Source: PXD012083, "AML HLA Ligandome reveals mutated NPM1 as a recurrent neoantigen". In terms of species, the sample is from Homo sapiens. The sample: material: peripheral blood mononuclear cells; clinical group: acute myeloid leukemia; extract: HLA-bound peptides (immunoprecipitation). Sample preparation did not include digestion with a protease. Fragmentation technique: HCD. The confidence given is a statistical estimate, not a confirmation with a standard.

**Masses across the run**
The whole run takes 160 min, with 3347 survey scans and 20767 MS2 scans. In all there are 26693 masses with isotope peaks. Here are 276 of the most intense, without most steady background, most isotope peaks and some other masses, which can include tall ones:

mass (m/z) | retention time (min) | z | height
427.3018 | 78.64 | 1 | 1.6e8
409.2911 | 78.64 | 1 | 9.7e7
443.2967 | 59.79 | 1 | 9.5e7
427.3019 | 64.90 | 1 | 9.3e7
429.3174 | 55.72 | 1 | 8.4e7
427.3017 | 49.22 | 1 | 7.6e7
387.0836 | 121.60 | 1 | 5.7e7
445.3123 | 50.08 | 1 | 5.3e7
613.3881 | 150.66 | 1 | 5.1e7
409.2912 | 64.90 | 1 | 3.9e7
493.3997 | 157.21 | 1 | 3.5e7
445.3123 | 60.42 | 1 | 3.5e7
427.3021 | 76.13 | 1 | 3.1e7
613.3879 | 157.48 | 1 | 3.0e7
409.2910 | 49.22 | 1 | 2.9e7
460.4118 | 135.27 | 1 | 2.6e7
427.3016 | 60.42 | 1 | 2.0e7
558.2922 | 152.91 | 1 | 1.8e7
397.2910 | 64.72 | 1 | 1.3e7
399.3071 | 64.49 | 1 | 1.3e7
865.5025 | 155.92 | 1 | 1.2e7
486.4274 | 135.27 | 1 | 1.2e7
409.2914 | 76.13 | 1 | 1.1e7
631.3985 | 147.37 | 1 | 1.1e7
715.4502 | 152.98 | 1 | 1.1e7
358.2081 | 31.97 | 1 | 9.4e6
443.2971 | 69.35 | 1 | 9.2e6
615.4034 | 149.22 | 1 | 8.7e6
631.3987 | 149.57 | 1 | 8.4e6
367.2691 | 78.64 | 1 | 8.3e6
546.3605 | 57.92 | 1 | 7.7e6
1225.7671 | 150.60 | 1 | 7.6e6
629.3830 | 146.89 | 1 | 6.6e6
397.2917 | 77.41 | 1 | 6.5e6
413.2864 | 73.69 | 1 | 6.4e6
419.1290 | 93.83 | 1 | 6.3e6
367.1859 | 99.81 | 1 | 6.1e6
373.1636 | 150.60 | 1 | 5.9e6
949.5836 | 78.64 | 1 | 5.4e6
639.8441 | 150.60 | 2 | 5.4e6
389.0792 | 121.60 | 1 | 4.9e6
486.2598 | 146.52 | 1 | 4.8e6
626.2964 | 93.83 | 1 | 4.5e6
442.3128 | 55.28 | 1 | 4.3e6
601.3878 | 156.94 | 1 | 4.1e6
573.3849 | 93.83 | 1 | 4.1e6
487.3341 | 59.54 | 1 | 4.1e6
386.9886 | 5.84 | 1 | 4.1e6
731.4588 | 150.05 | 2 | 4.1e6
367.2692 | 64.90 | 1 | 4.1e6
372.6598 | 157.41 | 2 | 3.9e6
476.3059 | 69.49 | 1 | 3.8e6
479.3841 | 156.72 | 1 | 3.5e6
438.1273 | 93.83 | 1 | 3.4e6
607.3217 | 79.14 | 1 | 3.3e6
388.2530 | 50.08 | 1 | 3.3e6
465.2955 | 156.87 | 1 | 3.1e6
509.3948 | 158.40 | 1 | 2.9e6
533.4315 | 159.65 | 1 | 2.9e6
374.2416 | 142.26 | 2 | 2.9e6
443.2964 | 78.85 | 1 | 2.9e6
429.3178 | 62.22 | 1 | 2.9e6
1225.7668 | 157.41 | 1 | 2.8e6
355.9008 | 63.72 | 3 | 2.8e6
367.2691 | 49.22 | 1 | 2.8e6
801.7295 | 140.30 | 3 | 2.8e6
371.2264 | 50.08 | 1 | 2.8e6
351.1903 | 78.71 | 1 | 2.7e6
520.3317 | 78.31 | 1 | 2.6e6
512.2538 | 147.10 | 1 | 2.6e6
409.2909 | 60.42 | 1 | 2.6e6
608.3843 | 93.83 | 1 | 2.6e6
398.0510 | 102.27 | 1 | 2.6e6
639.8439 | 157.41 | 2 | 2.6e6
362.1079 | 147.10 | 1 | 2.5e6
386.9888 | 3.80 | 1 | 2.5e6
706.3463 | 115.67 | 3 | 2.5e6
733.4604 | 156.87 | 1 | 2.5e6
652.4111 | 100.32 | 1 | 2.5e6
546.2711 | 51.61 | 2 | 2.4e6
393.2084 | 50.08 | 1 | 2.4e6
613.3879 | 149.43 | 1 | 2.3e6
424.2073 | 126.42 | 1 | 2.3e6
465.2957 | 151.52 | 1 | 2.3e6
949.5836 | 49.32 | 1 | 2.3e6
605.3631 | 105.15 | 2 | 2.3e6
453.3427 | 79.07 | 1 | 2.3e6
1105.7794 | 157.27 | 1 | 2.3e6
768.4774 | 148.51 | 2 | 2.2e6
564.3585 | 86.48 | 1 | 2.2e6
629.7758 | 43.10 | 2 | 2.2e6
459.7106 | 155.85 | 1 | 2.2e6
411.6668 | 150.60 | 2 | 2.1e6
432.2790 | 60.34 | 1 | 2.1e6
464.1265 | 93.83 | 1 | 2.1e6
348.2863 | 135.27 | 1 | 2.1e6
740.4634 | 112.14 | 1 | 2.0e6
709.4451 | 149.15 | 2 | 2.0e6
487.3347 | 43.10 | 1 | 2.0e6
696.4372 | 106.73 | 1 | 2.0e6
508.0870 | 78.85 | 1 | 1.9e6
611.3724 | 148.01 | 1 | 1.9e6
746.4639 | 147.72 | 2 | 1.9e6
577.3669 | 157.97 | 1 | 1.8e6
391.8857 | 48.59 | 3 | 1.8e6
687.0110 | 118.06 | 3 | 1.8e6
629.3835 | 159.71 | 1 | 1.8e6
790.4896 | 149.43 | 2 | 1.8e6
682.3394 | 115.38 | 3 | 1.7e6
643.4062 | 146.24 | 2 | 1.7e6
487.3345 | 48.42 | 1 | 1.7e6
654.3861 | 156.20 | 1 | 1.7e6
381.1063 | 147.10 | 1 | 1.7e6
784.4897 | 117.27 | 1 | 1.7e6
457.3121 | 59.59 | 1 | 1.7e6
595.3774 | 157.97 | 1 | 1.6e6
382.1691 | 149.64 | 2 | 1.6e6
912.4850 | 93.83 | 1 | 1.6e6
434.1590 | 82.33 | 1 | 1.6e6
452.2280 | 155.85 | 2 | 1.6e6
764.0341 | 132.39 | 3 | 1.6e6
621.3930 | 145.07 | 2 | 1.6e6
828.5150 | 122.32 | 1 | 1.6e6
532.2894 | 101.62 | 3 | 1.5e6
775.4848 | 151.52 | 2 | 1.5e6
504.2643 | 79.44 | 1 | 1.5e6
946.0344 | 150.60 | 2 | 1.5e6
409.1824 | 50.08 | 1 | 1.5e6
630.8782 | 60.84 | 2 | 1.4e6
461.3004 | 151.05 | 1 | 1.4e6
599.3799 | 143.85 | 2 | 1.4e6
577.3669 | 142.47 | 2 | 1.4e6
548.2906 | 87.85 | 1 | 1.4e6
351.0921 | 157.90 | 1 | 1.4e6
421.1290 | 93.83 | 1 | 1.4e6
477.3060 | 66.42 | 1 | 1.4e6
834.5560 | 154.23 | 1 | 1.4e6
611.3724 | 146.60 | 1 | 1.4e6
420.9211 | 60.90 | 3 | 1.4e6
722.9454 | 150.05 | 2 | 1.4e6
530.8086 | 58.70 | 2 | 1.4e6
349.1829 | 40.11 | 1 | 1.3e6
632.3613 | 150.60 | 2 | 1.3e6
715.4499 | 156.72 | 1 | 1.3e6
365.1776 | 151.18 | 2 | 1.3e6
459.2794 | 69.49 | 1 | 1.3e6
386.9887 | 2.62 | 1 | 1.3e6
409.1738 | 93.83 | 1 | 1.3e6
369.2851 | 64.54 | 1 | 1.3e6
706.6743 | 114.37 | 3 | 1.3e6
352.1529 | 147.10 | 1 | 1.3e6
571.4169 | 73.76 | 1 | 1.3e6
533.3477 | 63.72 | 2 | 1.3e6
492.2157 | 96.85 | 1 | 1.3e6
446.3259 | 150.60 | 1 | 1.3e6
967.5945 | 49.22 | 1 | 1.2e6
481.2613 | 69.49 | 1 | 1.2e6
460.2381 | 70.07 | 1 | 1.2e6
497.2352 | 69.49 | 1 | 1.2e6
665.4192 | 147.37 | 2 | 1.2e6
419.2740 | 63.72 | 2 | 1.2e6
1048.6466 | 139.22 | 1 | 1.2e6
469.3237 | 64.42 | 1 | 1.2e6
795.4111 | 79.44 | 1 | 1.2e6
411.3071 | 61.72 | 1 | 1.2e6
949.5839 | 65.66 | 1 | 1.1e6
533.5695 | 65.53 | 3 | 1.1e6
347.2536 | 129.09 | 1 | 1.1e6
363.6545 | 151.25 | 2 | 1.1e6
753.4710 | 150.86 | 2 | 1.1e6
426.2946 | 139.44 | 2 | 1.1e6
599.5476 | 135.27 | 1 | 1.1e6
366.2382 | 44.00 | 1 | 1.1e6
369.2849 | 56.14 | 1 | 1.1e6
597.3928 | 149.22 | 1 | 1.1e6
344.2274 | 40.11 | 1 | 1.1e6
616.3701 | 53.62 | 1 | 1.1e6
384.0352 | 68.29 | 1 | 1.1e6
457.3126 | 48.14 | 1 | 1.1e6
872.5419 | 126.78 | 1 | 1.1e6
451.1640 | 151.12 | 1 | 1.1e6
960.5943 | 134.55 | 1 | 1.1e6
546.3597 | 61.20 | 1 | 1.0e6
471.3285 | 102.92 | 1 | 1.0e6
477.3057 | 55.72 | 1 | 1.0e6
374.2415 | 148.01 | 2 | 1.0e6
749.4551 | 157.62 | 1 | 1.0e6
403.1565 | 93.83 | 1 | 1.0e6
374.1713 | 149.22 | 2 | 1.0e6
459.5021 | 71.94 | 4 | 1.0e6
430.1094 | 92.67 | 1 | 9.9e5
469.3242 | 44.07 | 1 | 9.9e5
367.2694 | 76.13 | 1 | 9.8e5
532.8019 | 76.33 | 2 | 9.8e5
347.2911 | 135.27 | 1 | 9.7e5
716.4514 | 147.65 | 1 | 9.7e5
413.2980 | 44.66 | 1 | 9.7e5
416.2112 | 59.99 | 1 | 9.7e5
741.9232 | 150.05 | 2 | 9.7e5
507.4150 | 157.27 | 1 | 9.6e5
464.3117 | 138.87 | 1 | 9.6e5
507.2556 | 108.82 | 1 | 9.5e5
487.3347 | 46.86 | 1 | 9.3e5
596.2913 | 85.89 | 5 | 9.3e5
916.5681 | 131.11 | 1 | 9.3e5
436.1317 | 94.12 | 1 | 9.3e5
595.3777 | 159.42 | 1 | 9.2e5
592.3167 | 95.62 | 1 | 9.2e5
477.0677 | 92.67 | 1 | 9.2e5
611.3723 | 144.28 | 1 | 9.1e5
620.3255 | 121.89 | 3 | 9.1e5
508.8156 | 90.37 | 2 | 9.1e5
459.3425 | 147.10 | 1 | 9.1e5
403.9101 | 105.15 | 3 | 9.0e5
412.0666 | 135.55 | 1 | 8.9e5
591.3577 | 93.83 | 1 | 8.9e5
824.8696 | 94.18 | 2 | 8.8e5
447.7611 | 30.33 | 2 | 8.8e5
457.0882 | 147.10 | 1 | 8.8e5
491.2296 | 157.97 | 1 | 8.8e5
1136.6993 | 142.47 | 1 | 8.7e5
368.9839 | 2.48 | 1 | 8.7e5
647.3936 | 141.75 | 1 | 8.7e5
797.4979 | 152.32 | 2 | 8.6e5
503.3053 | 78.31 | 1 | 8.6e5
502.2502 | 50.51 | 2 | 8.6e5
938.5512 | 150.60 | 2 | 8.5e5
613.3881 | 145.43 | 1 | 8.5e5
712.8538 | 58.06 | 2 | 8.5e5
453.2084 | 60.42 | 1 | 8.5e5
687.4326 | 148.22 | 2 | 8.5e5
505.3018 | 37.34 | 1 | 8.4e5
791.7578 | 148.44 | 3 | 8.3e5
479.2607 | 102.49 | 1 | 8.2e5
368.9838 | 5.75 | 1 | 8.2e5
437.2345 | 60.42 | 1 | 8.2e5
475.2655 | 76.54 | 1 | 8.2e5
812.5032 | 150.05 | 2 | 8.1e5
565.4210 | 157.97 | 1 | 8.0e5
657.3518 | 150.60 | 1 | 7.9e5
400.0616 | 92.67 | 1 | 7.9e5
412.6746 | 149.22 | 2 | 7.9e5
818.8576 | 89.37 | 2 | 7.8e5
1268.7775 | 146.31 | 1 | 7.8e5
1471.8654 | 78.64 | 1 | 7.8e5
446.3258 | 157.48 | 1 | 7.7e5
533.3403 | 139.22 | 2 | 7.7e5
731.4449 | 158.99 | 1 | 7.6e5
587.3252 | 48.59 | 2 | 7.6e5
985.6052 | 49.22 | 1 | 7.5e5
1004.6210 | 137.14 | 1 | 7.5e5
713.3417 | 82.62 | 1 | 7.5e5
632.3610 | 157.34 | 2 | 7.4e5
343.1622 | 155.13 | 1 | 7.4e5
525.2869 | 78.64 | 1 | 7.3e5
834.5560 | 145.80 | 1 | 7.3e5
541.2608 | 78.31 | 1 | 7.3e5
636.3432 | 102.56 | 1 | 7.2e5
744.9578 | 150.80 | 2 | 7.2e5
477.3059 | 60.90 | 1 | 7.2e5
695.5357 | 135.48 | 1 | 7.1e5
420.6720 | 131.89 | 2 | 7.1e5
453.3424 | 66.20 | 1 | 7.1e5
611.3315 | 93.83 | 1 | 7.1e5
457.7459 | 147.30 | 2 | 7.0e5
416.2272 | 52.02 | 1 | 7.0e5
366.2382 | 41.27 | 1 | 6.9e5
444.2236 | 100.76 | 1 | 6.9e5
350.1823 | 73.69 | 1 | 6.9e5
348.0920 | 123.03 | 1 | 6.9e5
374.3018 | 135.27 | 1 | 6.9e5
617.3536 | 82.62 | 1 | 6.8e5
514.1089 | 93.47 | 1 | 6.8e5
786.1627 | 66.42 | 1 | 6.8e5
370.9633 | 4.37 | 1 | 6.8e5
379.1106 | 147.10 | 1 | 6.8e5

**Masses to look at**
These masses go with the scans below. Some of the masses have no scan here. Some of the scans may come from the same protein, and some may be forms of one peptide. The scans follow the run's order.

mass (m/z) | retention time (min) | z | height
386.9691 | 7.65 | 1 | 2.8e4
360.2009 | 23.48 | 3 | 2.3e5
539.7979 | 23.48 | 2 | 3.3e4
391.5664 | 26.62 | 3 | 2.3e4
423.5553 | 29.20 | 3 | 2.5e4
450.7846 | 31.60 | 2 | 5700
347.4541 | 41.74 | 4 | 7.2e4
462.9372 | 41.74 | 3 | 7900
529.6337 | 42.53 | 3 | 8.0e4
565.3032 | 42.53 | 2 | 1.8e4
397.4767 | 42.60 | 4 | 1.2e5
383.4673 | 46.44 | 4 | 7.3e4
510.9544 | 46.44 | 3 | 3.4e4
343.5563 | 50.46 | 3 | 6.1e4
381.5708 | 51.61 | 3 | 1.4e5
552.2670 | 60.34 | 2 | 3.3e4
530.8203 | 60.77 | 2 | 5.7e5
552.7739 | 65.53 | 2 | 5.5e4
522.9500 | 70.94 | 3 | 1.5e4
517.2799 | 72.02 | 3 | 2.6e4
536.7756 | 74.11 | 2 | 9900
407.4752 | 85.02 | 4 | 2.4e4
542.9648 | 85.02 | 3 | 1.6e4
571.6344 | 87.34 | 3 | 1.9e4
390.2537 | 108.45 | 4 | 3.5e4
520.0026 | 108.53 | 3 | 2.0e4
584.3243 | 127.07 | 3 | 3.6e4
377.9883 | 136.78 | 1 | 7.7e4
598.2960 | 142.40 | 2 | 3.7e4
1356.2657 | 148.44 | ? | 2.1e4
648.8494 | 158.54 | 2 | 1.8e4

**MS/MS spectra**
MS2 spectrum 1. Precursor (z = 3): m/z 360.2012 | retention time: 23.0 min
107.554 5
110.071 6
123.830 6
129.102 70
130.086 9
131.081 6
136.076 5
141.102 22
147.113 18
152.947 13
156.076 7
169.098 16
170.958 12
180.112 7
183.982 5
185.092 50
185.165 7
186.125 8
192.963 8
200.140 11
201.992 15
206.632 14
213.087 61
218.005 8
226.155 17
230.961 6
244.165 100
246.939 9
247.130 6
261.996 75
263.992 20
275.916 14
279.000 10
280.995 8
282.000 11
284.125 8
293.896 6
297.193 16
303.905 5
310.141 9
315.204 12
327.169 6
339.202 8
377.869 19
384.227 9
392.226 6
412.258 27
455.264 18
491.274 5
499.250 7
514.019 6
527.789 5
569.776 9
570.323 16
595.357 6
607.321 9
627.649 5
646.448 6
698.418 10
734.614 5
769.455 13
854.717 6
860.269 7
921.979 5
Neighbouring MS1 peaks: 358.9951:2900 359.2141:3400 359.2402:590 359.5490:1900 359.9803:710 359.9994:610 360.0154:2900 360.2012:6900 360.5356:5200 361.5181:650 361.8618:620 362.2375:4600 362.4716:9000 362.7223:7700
Peak annotations: 129.102: y1-H2O | 130.086: y1-NH3 | 147.113: y1 | 185.092: a2 | 206.632: y4++ | 213.087: b2 | 226.155: y2-H2O | 244.165: y2 | 284.125: DPA internal | 297.193: y3-H2O | 310.141: b3 | 315.204: y3 | 327.169: SAPA internal | 384.227: PAKS internal | 412.258: y4 | 455.264: PAKSA internal | 491.274: y10++ | 570.323: y6 | 698.418: y7 | 769.455: y8
Possible sequences:
1) PDPAKSAPAPK: 0.99

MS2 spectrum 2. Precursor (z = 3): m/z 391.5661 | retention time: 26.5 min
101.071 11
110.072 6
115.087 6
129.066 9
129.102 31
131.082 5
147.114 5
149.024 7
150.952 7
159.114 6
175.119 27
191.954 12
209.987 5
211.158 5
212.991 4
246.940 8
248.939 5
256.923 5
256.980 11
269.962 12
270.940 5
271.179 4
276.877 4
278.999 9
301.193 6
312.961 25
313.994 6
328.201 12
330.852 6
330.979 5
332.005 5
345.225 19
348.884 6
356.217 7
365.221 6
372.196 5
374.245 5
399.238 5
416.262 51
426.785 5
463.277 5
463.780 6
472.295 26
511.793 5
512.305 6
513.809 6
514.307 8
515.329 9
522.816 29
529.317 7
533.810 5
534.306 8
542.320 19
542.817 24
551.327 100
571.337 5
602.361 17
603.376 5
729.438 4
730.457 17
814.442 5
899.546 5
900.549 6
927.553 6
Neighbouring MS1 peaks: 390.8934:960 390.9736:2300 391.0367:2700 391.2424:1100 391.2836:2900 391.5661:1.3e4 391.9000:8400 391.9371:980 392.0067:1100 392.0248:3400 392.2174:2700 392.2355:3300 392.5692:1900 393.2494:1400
Peak annotations: 101.071: a2 | 129.066: b2 | 175.119: y1 | 271.179: y2-NH3 | 328.201: y3-NH3 | 345.225: y3 | 372.196: GTGR internal | 399.238: y4-NH3 | 416.262: y4 | 463.780: y9-NH3++ | 472.295: y9++ | 513.809: y10-H2O++ | 514.307: y10-NH3++ | 515.329: y5 | 522.816: y10++ | 542.320: y11-H2O++ | 542.817: y11-NH3++ | 551.327: y11++ | 571.337: b6 | 602.361: y6 | 730.457: y7
Possible sequences:
1) AGTGRKSVAGLR: 0.99

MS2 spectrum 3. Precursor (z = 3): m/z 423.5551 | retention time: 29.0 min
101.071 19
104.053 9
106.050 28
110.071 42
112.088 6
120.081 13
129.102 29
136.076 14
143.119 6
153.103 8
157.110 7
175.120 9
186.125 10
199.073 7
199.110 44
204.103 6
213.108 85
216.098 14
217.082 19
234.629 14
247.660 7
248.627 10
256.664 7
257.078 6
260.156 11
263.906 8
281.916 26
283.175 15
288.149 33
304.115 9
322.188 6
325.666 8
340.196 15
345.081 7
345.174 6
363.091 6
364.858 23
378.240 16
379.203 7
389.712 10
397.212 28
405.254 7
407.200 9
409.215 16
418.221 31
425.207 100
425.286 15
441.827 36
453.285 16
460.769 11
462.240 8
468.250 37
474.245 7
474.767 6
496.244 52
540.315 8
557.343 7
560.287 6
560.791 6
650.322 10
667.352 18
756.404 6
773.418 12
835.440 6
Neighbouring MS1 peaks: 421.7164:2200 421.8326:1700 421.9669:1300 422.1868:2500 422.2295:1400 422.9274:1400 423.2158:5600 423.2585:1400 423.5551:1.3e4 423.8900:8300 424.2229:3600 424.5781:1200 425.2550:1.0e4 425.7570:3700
Peak annotations: 101.071: immonium Q | 104.053: immonium M | 106.050: y1 | 110.071: immonium H | 112.088: immonium R-NH3 | 186.125: GK internal | 204.103: b3-H2O++ | 213.108: b3++ | 216.098: y2-H2O | 217.082: y2-NH3 | 248.627: b4++ | 260.156: a2 | 283.175: PGK internal | 288.149: b2 | 304.115: y3-NH3 | 325.666: b6++ | 389.712: b7++ | 397.212: a3 | 407.200: b3-H2O | 409.215: b8-H2O++ | 418.221: b8++ | 425.207: b3 | 453.285: PGKGL internal | 468.250: a4 | 474.767: b9++ | 496.244: b4 | 540.315: PGKGLS internal | 650.322: b6 | 773.418: y8 | 835.440: b8
Possible sequences:
1) RMHAPGKGLSQS: 0.99

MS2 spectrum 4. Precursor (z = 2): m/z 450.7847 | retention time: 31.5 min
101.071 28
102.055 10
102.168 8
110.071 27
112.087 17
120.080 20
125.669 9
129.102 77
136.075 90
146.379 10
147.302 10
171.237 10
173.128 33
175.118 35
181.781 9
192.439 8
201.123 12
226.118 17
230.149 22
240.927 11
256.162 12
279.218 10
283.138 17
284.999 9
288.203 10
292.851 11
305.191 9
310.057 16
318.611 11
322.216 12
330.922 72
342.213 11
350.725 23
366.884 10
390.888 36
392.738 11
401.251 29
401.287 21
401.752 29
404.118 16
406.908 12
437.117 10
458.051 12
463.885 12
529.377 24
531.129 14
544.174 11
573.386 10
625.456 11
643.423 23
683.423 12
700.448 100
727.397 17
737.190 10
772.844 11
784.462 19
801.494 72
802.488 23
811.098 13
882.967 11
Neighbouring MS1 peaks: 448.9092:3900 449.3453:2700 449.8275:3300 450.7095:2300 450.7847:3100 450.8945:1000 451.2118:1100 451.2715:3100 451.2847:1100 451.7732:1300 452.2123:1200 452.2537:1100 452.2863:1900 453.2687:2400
Peak annotations: 112.087: immonium R-NH3 | 173.128: a2 | 175.118: y1 | 201.123: b2 | 230.149: a3 | 288.203: y2 | 322.216: y5++ | 342.213: y6-NH3++ | 350.725: y6++ | 392.738: y7-NH3++ | 401.251: y7++ | 401.287: y3 | 401.752: y7++ M+1 | 529.377: y4 | 643.423: y5 | 683.423: y6-NH3 | 700.448: y6 | 784.462: y7-NH3 | 801.494: y7
Possible sequences:
1) VTGNKILR: 0.99

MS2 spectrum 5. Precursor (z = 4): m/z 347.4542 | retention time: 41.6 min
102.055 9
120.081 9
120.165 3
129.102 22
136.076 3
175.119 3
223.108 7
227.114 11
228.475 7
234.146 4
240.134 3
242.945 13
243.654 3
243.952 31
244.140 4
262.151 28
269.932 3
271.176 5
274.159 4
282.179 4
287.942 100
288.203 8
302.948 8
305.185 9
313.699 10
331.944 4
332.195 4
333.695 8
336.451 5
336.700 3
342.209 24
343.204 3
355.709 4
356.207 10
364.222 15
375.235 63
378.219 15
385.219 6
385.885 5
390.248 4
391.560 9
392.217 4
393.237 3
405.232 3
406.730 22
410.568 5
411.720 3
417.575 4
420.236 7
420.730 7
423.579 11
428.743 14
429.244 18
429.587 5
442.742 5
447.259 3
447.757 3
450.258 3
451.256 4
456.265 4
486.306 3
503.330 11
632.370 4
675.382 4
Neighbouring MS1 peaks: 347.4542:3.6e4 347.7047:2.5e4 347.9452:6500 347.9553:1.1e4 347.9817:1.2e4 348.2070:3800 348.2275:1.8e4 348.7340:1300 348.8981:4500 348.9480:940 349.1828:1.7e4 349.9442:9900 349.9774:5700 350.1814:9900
Peak annotations: 102.055: immonium E | 120.081: immonium F | 243.654: y4-NH3++ | 271.176: y2-NH3 | 288.203: y2 | 375.235: y3 | 378.219: b6++ | 442.742: b7++ | 486.306: y4-NH3 | 503.330: y4 | 632.370: y5
Possible sequences:
1) TPRRPFEKSRL: 0.90

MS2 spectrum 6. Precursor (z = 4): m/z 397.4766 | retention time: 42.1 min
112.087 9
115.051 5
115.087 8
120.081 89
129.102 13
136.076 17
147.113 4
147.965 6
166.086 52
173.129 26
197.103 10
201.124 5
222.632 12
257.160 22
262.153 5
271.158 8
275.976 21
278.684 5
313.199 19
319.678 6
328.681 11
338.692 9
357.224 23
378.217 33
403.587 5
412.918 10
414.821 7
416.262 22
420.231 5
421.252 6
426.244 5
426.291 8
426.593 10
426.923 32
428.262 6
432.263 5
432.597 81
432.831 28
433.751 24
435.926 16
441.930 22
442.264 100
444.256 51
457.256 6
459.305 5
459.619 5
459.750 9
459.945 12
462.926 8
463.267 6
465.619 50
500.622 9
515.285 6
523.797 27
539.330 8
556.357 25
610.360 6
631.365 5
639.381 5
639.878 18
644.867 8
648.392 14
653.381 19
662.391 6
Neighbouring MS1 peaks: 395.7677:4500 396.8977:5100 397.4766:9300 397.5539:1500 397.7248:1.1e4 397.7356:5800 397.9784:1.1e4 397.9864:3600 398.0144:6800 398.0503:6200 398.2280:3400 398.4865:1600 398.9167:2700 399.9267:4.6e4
Peak annotations: 112.087: immonium R-NH3 | 129.102: y1-H2O | 136.076: immonium Y | 147.113: y1 | 173.129: a2 | 201.124: b2 | 222.632: b4++ | 262.153: b5-H2O++ | 271.158: b5++ | 278.684: y5++ | 313.199: GRV internal | 357.224: b3 | 416.262: a4 | 426.244: b4-H2O | 433.751: y9-NH3++ | 442.264: y9++ | 444.256: b4 | 459.305: y4 | 462.926: y13+++ | 500.622: y14+++ | 515.285: y10-NH3++ | 523.797: y10++ | 539.330: y5-NH3 | 556.357: y5
Possible sequences:
1) SLRSPYGGGRPGRVK: 0.99

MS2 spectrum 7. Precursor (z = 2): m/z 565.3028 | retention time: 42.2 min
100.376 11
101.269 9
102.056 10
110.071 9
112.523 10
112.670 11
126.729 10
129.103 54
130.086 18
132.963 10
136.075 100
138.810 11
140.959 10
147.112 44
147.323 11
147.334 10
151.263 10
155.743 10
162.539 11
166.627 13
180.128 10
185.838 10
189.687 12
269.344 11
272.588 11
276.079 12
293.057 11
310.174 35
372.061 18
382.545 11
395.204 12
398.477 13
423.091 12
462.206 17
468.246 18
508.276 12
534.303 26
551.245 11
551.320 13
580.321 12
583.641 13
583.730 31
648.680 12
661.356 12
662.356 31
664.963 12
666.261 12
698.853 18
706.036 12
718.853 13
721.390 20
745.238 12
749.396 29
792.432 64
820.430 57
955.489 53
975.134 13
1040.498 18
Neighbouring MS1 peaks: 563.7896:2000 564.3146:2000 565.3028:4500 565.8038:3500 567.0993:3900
Peak annotations: 129.103: y1-H2O | 130.086: y1-NH3 | 136.075: immonium Y | 147.112: y1 | 310.174: y2 | 468.246: y4 | 534.303: b4 | 662.356: b5 | 749.396: b6 | 792.432: a7 | 820.430: b7 | 955.489: y8-H2O
Possible sequences:
1) RLYTQSAYK: 0.99

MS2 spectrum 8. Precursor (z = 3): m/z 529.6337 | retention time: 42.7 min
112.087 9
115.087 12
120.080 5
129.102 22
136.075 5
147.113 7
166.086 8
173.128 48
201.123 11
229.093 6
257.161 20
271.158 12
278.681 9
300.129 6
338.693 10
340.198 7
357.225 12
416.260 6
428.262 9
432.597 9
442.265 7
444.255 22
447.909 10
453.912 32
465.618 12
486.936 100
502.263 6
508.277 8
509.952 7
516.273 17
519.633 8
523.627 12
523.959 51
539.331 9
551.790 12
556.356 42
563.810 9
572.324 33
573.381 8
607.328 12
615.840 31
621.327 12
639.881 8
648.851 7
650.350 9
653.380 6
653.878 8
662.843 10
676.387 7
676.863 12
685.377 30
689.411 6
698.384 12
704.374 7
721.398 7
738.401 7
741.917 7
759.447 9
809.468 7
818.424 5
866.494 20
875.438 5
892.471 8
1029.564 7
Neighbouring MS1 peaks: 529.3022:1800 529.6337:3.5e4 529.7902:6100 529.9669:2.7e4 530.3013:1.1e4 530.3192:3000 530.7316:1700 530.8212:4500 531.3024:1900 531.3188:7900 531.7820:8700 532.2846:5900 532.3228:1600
Same neutral mass as scan 6, at another charge. The peaks in common include scan 6's b2, b3, b4, b5++, y1, y5, y5++ and y9++.
Peak annotations: 112.087: immonium R-NH3 | 129.102: y1-H2O | 136.075: immonium Y | 147.113: y1 | 173.128: a2 | 201.123: b2 | 271.158: b5++ | 278.681: y5++ | 340.198: b3-NH3 | 357.225: b3 | 416.260: a4 | 442.265: y9++ | 444.255: b4 | 516.273: b10++ | 523.627: p-H2O+++ | 523.959: p-NH3+++ | 539.331: y5-NH3 | 556.356: y5 | 563.810: y11-NH3++ | 572.324: y11++ | 607.328: y12-NH3++ | 615.840: y12++ | 662.843: b13-NH3++ | 685.377: y13-NH3++ | 704.374: b6 | 741.917: y14-NH3++ | 809.468: y8-NH3 | 818.424: b8 | 866.494: y9-NH3 | 875.438: b9 | 1029.564: y10-NH3
Possible sequences:
1) SLRSPYGGGRPGRVK: 0.99

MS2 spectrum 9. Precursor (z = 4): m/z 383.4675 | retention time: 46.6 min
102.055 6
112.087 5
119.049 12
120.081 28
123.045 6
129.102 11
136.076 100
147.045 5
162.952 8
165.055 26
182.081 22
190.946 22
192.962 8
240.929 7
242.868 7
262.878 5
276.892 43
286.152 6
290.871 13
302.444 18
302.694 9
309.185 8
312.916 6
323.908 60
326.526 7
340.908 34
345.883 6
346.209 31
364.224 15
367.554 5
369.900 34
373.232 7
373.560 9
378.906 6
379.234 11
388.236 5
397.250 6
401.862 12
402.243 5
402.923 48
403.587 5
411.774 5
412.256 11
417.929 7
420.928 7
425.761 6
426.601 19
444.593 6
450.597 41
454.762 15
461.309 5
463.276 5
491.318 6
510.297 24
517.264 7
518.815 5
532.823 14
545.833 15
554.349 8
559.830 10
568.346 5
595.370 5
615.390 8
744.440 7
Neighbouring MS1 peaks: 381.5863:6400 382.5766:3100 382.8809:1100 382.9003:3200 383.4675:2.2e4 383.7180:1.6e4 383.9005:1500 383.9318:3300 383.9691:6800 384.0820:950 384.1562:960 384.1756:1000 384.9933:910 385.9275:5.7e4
Peak annotations: 102.055: a1 | 112.087: immonium R-NH3 | 136.076: immonium Y | 182.081: y1 | 286.152: b2 | 346.209: b8+++ | 379.234: b9+++ | 412.256: b10+++ | 450.597: b11+++ | 454.762: b7++ | 510.297: b8-NH3++ | 518.815: b8++ | 559.830: b9-NH3++ | 568.346: b9++
Possible sequences:
1) (ac)-SRPVRNRKVVDY: 0.98

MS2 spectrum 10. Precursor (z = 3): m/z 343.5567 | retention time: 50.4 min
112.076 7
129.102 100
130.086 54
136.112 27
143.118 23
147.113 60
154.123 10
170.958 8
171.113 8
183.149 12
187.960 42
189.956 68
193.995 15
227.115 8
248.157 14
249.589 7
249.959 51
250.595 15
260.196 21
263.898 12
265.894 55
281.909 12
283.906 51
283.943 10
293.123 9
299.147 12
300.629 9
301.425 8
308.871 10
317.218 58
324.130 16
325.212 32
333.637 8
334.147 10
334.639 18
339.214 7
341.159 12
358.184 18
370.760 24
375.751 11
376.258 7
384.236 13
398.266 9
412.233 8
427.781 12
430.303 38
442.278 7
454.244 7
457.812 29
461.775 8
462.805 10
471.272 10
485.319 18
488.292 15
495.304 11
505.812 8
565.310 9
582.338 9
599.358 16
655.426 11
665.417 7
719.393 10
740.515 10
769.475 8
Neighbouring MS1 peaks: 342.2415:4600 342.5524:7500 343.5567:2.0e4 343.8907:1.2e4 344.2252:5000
Peak annotations: 129.102: y1-H2O | 130.086: y1-NH3 | 147.113: y1 | 260.196: y2 | 317.218: y3 | 341.159: b3-NH3 | 358.184: b3 | 430.303: y4 | 454.244: b4-NH3 | 457.812: y8++ | 471.272: b4 | 485.319: SRIK internal | 582.338: b5-NH3 | 599.358: b5 | 769.475: b7
Possible sequences:
1) NSRIKLGLK: 0.50
2) NSRIKLGIK: 0.50

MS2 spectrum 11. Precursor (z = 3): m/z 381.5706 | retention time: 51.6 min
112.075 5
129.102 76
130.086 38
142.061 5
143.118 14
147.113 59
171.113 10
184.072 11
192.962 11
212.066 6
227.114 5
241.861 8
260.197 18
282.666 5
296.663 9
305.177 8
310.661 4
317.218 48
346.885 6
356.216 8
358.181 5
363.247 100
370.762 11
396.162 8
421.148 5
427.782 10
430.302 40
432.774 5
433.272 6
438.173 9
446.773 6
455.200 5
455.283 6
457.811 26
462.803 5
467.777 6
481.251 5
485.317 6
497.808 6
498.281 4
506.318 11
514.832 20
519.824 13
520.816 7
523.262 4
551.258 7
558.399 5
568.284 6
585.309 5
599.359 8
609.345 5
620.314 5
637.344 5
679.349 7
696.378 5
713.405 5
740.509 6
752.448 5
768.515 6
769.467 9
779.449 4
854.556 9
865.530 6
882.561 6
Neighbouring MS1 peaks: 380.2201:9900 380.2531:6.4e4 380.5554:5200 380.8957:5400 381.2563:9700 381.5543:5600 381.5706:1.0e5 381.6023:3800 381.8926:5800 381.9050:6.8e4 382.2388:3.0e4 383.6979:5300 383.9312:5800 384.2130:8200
Peak annotations: 129.102: y1-H2O | 130.086: y1-NH3 | 147.113: y1 | 212.066: b2-NH3 | 260.197: y2 | 317.218: y3 | 358.181: NSR internal | 430.302: y4 | 455.200: b4-NH3 | 457.811: y8++ | 485.317: SRIK internal | 506.318: y9-NH3++ | 514.832: y9++ | 558.399: y5 | 568.284: b5-NH3 | 585.309: b5 | 696.378: b6-NH3 | 713.405: b6
Possible sequences:
1) NNSRIKLGLK: 0.50
2) NNSRIKLGIK: 0.50

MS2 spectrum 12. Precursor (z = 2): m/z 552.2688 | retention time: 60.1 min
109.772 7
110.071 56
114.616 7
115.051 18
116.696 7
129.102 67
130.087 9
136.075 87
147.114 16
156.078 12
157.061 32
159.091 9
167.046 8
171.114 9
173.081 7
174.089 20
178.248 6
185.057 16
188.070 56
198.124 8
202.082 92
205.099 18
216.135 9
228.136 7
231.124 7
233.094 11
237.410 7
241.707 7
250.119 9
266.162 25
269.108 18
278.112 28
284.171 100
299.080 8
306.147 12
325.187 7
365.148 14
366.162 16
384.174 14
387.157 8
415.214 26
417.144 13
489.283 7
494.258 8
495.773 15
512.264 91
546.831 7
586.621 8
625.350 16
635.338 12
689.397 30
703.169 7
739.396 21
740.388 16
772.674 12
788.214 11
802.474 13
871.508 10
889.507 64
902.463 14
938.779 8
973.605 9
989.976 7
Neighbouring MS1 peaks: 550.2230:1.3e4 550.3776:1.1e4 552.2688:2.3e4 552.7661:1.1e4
Peak annotations: 110.071: immonium H | 129.102: y1-H2O | 130.087: y1-NH3 | 136.075: immonium Y | 147.114: y1 | 174.089: a2 | 185.057: b2-NH3 | 202.082: b2 | 228.136: NL internal | 266.162: y2-H2O | 269.108: MH internal | 284.171: y2 | 325.187: NLP internal | 365.148: b3 | 366.162: PMH internal | 415.214: y3 | 494.258: y4-H2O | 512.264: y4 | 625.350: y5 | 739.396: y6 | 902.463: y7
Possible sequences:
1) SNYNLPMHK: 0.99

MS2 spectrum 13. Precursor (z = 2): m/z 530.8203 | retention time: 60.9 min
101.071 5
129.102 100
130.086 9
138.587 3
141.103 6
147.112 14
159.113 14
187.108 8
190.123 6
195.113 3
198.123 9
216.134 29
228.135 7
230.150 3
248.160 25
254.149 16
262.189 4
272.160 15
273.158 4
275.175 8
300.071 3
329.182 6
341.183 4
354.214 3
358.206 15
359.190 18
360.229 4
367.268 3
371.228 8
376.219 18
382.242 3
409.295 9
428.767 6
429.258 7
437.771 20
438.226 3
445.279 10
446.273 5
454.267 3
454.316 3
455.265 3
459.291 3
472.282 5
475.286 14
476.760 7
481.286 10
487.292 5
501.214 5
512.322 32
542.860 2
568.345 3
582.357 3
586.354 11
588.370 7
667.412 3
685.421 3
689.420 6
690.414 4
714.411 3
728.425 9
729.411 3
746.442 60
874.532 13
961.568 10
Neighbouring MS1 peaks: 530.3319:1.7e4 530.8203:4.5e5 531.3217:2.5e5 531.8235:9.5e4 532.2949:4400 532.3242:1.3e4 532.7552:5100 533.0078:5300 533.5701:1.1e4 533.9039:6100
Peak annotations: 101.071: immonium Q | 129.102: y1-H2O | 130.086: y1-NH3 | 147.112: y1 | 159.113: a2 | 187.108: b2 | 198.123: SK-H2O internal | 216.134: SK internal | 228.135: b5-H2O++ | 230.150: y2-H2O | 248.160: y2 | 254.149: GTL-H2O internal | 272.160: GTL internal | 273.158: SKG internal | 329.182: VQT internal | 354.214: b4-H2O | 358.206: y3-H2O | 359.190: y3-NH3 | 371.228: GTLV internal | 376.219: y3 | 428.767: y8-H2O++ | 429.258: y8-NH3++ | 437.771: y8++ | 455.265: b5-H2O | 472.282: y9-H2O++ | 475.286: y4 | 481.286: y9++ | 568.345: b6-H2O | 586.354: b6 | 588.370: y5 | 667.412: b7-H2O | 685.421: b7 | 689.420: y6 | 728.425: y7-H2O | 729.411: y7-NH3 | 746.442: y7 | 874.532: y8 | 961.568: y9
Possible sequences:
1) VSKGTLVQTK: 0.99

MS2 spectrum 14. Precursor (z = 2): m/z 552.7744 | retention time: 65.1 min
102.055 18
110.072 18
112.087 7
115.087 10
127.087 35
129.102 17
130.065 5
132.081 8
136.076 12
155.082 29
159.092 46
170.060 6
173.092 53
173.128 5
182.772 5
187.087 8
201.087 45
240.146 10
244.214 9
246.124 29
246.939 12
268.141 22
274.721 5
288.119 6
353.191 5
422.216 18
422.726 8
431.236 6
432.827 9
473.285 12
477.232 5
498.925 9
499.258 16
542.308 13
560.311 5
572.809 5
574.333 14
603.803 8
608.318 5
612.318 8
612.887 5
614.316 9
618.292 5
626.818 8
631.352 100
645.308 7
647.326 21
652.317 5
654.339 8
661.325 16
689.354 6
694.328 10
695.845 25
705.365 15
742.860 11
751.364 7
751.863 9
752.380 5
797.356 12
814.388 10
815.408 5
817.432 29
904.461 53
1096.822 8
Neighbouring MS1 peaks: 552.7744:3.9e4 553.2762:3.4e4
Peak annotations: 102.055: immonium E | 112.087: immonium R-NH3 | 159.092: immonium W | 173.092: a2 | 201.087: b2 | 288.119: b3 | 473.285: y5 | 574.333: y6 | 631.352: y7 | 817.432: y8 | 904.461: y9
Possible sequences:
1) AESWGTGRAVA: 0.99

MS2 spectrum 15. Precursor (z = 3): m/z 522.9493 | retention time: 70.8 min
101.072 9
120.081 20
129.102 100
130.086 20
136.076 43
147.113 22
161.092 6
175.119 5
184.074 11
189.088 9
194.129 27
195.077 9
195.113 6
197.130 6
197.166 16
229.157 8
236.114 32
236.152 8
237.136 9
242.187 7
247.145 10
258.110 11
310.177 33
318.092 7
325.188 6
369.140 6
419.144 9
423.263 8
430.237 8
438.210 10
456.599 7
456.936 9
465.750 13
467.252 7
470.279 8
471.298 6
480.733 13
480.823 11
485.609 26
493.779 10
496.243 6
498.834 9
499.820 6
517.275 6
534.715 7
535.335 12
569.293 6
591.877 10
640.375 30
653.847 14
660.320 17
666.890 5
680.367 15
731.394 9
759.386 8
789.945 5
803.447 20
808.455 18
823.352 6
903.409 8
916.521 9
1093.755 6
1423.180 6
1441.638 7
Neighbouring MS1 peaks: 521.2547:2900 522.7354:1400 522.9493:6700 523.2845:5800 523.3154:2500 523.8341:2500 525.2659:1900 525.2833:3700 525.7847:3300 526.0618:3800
Peak annotations: 101.072: immonium Q | 129.102: y1-H2O | 130.086: y1-NH3 | 136.076: immonium Y | 147.113: y1 | 242.187: b2 | 310.177: y2 | 318.092: SDD internal | 419.144: TSDD internal | 423.263: y3 | 517.275: p-NH3+++ | 569.293: y9++ | 660.320: b6 | 680.367: y5 | 731.394: a7 | 759.386: b7 | 808.455: y6
Possible sequences:
1) KLTSDDVKEQIYK: 0.99

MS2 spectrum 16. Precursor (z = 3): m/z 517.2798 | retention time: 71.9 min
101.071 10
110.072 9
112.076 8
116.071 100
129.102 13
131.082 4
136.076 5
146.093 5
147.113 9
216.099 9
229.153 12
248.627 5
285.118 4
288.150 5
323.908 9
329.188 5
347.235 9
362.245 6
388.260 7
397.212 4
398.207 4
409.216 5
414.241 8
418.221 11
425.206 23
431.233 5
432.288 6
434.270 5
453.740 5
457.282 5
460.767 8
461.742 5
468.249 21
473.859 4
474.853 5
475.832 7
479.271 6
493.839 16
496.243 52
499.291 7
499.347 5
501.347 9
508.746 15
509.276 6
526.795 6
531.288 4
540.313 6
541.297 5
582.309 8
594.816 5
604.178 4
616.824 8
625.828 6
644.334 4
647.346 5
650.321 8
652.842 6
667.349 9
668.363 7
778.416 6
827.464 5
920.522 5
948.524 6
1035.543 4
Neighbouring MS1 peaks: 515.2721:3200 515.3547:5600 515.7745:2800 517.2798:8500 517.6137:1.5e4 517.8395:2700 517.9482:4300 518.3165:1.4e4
Compared with scan 3, the neutral mass is about 281.17 Da heavier. Recurring here: scan 3's b2, b3, b4, b4++, b6 and b8++.
Peak annotations: 101.071: immonium Q | 110.072: immonium H | 116.071: y1 | 216.099: SQ internal | 229.153: y2 | 248.627: b4++ | 288.150: b2 | 397.212: a3 | 409.216: b8-H2O++ | 418.221: b8++ | 425.206: b3 | 468.249: a4 | 479.271: y10++ | 496.243: b4 | 509.276: b10-H2O++ | 540.313: PGKGLS internal | 582.309: b11++ | 616.824: b12-H2O++ | 625.828: b12++ | 650.321: b6 | 652.842: b13-NH3++ | 778.416: b7 | 920.522: a9 | 948.524: b9 | 1035.543: b10
Possible sequences:
1) RMHAPGKGLSQSALP: 0.99

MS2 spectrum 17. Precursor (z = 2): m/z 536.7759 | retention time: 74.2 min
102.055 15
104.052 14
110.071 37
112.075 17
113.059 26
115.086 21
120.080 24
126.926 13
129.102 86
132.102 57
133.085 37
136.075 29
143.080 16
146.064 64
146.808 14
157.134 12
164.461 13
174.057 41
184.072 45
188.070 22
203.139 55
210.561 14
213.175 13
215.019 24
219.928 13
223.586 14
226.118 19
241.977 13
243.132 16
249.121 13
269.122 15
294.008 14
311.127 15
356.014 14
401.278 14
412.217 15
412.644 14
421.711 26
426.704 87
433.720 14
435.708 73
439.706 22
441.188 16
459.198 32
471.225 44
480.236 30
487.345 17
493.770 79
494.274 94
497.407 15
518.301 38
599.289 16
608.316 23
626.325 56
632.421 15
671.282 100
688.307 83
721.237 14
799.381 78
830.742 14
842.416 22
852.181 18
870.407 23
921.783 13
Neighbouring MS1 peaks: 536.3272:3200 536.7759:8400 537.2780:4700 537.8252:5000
Peak annotations: 102.055: immonium E | 104.052: immonium M | 132.102: y1 | 146.064: a1 | 174.057: b1 | 203.139: y2 | 412.217: PDKA internal | 426.704: b7-H2O++ | 435.708: b7++ | 441.188: b3-H2O | 459.198: b3 | 471.225: b8++ | 671.282: b5 | 799.381: b6 | 842.416: a7 | 870.407: b7
Possible sequences:
1) (ac)-MERPDKAAL: 0.99

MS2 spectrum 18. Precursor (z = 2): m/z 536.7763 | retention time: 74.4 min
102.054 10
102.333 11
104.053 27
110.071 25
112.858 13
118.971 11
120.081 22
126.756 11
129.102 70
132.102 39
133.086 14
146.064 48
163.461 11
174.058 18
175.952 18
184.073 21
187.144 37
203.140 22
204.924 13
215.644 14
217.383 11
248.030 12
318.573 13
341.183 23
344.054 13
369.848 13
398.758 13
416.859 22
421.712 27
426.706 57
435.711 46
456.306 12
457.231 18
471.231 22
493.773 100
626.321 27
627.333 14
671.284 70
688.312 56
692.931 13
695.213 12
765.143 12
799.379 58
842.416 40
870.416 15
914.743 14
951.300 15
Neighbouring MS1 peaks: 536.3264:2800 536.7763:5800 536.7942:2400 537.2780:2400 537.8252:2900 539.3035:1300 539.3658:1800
Same precursor as scan 17 and at about the same time. Recurring here: that scan's b1, b5, b6, b7, b7++, b8++, y1 and y2.
Peak annotations: 102.054: immonium E | 104.053: immonium M | 132.102: y1 | 146.064: a1 | 174.058: b1 | 203.140: y2 | 341.183: PDK internal | 426.706: b7-H2O++ | 435.711: b7++ | 471.231: b8++ | 671.284: b5 | 799.379: b6 | 842.416: a7 | 870.416: b7
Possible sequences:
1) (ac)-MERPDKAAL: 0.98

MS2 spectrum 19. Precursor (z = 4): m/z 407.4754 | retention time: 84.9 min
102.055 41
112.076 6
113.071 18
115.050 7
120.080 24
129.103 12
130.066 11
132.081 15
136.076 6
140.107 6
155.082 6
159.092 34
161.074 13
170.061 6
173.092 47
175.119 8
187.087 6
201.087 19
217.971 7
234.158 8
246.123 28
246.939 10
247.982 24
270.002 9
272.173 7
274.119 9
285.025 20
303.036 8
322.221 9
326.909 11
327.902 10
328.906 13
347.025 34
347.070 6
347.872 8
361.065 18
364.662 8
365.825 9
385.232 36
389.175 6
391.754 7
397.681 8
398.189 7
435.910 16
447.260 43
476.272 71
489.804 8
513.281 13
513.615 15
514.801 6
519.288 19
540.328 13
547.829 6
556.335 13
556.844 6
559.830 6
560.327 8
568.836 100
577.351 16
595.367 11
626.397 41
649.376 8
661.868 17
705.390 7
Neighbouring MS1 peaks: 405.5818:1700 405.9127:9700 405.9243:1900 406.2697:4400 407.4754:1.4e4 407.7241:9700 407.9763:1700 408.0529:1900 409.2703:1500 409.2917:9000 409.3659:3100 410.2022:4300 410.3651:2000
Peak annotations: 102.055: immonium E | 159.092: immonium W | 173.092: a2 | 175.119: y1 | 201.087: b2 | 246.123: SW-CO internal | 272.173: y2 | 274.119: SW internal | 385.232: y11+++ | 391.754: y7++ | 447.260: y12+++ | 476.272: y13+++ | 489.804: y9-NH3++ | 519.288: y14+++ | 540.328: y10-NH3++ | 568.836: y11-NH3++ | 577.351: y11++ | 595.367: y5-NH3 | 705.390: y13-NH3++
Possible sequences:
1) AESWGTGRAVARIPR: 0.99

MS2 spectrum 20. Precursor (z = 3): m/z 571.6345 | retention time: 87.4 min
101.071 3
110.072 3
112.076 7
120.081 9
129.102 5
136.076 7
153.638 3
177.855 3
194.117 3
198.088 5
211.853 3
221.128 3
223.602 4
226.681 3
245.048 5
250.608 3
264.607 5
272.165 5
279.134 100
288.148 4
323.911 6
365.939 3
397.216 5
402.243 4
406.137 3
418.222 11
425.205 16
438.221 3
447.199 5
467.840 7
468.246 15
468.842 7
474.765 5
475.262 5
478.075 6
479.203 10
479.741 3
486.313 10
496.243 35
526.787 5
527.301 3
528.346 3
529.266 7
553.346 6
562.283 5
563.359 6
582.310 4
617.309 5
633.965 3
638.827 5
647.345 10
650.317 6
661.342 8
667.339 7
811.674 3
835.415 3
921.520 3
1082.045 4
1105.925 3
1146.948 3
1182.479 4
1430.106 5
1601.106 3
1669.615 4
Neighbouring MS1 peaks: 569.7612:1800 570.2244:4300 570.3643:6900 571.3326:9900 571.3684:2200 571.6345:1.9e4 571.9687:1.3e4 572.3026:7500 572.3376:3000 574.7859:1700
Compared with scan 16, this peptide measures about 163.06 Da heavier. Shared peaks include that scan's b2, b3, b4, b6, b8++ and b11++. Shifted by that mass: that scan's y1 to 279.134 (y2 here).
Peak annotations: 101.071: immonium Q | 110.072: immonium H | 136.076: immonium Y | 279.134: y2 | 288.148: b2 | 397.216: a3 | 418.222: b8++ | 425.205: b3 | 468.246: a4 | 474.765: b9++ | 475.262: b9++ M+1 | 496.243: b4 | 582.310: b11++ | 617.309: b12-NH3++ | 650.317: b6 | 661.342: b13++
Possible sequences:
1) RMHAPGKGLSQSALPY: 0.99

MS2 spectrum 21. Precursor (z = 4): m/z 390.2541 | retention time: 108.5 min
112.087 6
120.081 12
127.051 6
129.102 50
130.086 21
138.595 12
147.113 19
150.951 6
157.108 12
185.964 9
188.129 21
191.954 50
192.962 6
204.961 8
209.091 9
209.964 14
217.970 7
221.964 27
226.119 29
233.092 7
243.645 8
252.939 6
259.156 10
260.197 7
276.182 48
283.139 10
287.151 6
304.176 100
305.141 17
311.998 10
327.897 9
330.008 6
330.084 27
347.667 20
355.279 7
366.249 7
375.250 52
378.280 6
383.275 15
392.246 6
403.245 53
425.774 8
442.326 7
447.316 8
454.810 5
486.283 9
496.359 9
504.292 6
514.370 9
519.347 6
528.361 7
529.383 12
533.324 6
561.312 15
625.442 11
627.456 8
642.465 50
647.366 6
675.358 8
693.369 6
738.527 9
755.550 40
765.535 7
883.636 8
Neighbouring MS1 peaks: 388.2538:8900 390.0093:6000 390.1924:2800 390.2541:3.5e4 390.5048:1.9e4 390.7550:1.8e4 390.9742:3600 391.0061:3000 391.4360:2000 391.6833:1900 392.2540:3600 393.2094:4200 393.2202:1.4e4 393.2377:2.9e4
Peak annotations: 112.087: immonium R-NH3 | 120.081: immonium F | 129.102: y1-H2O | 130.086: y1-NH3 | 147.113: y1 | 243.645: b4-H2O++ | 260.197: y2 | 276.182: a2 | 287.151: b2-NH3 | 304.176: b2 | 375.250: a3 | 378.280: y6++ | 383.275: ILR internal | 403.245: b3 | 442.326: y7++ | 486.283: b4-H2O | 496.359: ILRI internal | 504.292: b4 | 519.347: y9-NH3++ | 529.383: y4 | 561.312: b5 | 625.442: y5-NH3 | 642.465: y5 | 647.366: a6 | 675.358: b6 | 738.527: y6-NH3 | 755.550: y6 | 883.636: y7
Possible sequences:
1) RFVTGNKILRILK: 0.99

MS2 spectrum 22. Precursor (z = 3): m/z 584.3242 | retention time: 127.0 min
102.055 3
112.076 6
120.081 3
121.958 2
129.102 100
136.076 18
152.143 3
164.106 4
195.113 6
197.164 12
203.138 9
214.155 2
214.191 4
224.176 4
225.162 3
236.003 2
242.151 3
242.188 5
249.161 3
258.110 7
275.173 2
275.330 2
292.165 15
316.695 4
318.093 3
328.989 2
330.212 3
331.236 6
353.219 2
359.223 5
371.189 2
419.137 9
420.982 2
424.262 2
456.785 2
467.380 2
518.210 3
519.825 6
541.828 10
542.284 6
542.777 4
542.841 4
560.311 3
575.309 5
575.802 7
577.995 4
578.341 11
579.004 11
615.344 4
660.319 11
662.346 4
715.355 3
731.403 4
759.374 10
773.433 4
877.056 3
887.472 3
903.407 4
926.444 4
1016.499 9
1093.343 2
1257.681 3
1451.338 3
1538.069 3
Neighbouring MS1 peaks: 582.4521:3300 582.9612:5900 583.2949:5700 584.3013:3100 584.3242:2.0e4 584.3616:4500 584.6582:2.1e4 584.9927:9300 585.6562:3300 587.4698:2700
Against scan 15, the neutral mass is about 184.12 Da heavier. The peaks in common include that scan's b2, b6 and b7. Moved by the same mass: that scan's y1 to 331.236 (y3 here).
Peak annotations: 102.055: immonium E | 136.076: immonium Y | 203.138: y2 | 214.191: a2 | 224.176: b2-H2O | 225.162: b2-NH3 | 242.188: b2 | 331.236: y3 | 371.189: b7-H2O++ | 660.319: b6 | 759.374: b7 | 887.472: b8 | 1257.681: b11
Possible sequences:
1) KLTSDDVKEQIYKLA: 0.99

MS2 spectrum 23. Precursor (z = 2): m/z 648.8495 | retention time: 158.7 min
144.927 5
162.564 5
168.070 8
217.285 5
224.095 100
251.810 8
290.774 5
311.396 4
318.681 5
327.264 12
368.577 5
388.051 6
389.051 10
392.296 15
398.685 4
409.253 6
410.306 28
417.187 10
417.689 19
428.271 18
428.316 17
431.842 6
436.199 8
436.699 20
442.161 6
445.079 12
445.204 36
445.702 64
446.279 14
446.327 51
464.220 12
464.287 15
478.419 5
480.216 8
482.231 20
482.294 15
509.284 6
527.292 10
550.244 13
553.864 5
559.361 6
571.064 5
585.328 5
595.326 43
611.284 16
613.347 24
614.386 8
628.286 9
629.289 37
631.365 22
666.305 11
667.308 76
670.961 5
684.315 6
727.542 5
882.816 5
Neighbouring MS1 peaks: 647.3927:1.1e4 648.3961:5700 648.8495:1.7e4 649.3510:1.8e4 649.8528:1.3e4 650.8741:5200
Peak annotations: -
Possible sequences: no confident match

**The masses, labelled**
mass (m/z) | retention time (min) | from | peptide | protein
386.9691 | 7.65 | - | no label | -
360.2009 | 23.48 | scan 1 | PDPAKSAPAPK | H2BC9 (or a close relative)
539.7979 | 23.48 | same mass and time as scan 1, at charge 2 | PDPAKSAPAPK | H2BC9 (or a close relative)
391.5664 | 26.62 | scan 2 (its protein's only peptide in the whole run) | AGTGRKSVAGLR | ZNF22 (rests on one peptide)
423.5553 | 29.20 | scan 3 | RMHAPGKGLSQS | RPS13
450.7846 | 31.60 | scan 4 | VTGNKILR | RPS13
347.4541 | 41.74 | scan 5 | TPRRPFEKSRL | RPS9
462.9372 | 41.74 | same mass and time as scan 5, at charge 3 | TPRRPFEKSRL | RPS9
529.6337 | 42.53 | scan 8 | SLRSPYGGGRPGRVK | RPS9
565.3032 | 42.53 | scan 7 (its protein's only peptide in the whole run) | RLYTQSAYK | DHX38 (rests on one peptide)
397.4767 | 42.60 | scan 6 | SLRSPYGGGRPGRVK | RPS9
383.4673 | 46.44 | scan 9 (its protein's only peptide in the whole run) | (ac)-SRPVRNRKVVDY | NUCKS1 (rests on one peptide)
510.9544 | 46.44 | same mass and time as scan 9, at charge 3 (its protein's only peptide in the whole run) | (ac)-SRPVRNRKVVDY | NUCKS1 (rests on one peptide)
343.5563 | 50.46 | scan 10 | NSRIKLGLK (I or L uncertain) | H1-2 (or a close relative)
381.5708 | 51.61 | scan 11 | NNSRIKLGLK (I or L uncertain) | H1-2 (or a close relative)
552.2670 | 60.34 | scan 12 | SNYNLPMHK | RPL4
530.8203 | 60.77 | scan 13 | VSKGTLVQTK | H1-2 (or a close relative)
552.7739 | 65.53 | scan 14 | AESWGTGRAVA | RPL4
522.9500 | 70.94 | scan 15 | KLTSDDVKEQIYK | RPS13
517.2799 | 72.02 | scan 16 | RMHAPGKGLSQSALP | RPS13
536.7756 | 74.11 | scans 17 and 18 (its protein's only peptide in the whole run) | (ac)-MERPDKAAL | VMA21 (rests on one peptide)
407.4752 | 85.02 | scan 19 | AESWGTGRAVARIPR | RPL4
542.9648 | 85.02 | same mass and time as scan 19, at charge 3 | AESWGTGRAVARIPR | RPL4
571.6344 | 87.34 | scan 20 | RMHAPGKGLSQSALPY | RPS13
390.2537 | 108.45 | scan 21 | RFVTGNKILRILK | RPS13
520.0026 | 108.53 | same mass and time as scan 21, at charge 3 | RFVTGNKILRILK | RPS13
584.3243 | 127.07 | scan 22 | KLTSDDVKEQIYKLA | RPS13
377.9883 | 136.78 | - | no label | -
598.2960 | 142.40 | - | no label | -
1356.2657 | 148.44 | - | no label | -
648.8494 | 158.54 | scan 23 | no label | -

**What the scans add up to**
- Scans 3, 4, 15, 16, 20, 21 and 22: 7 peptides of Small ribosomal subunit protein uS15 (RPS13, P62277). These scans cover residues 3-18, 27-41 and 64-76 of its 151 residues.
- Scans 5, 6 and 8: 2 peptides of Small ribosomal subunit protein uS4 (RPS9, P46781). These scans cover residues 15-25 and 160-174 of its 194 residues.
- Scans 10, 11 and 13: 3 peptides of Histone H1.2 (H1-2, P16403). These scans cover residues 76-85 and 88-97 of its 213 residues. Each could also come from a close relative.
- Scans 12, 14 and 19: 3 peptides of Large ribosomal subunit protein uL4 (RPL4, P36578). These scans cover residues 64-78 and 275-283 of its 427 residues.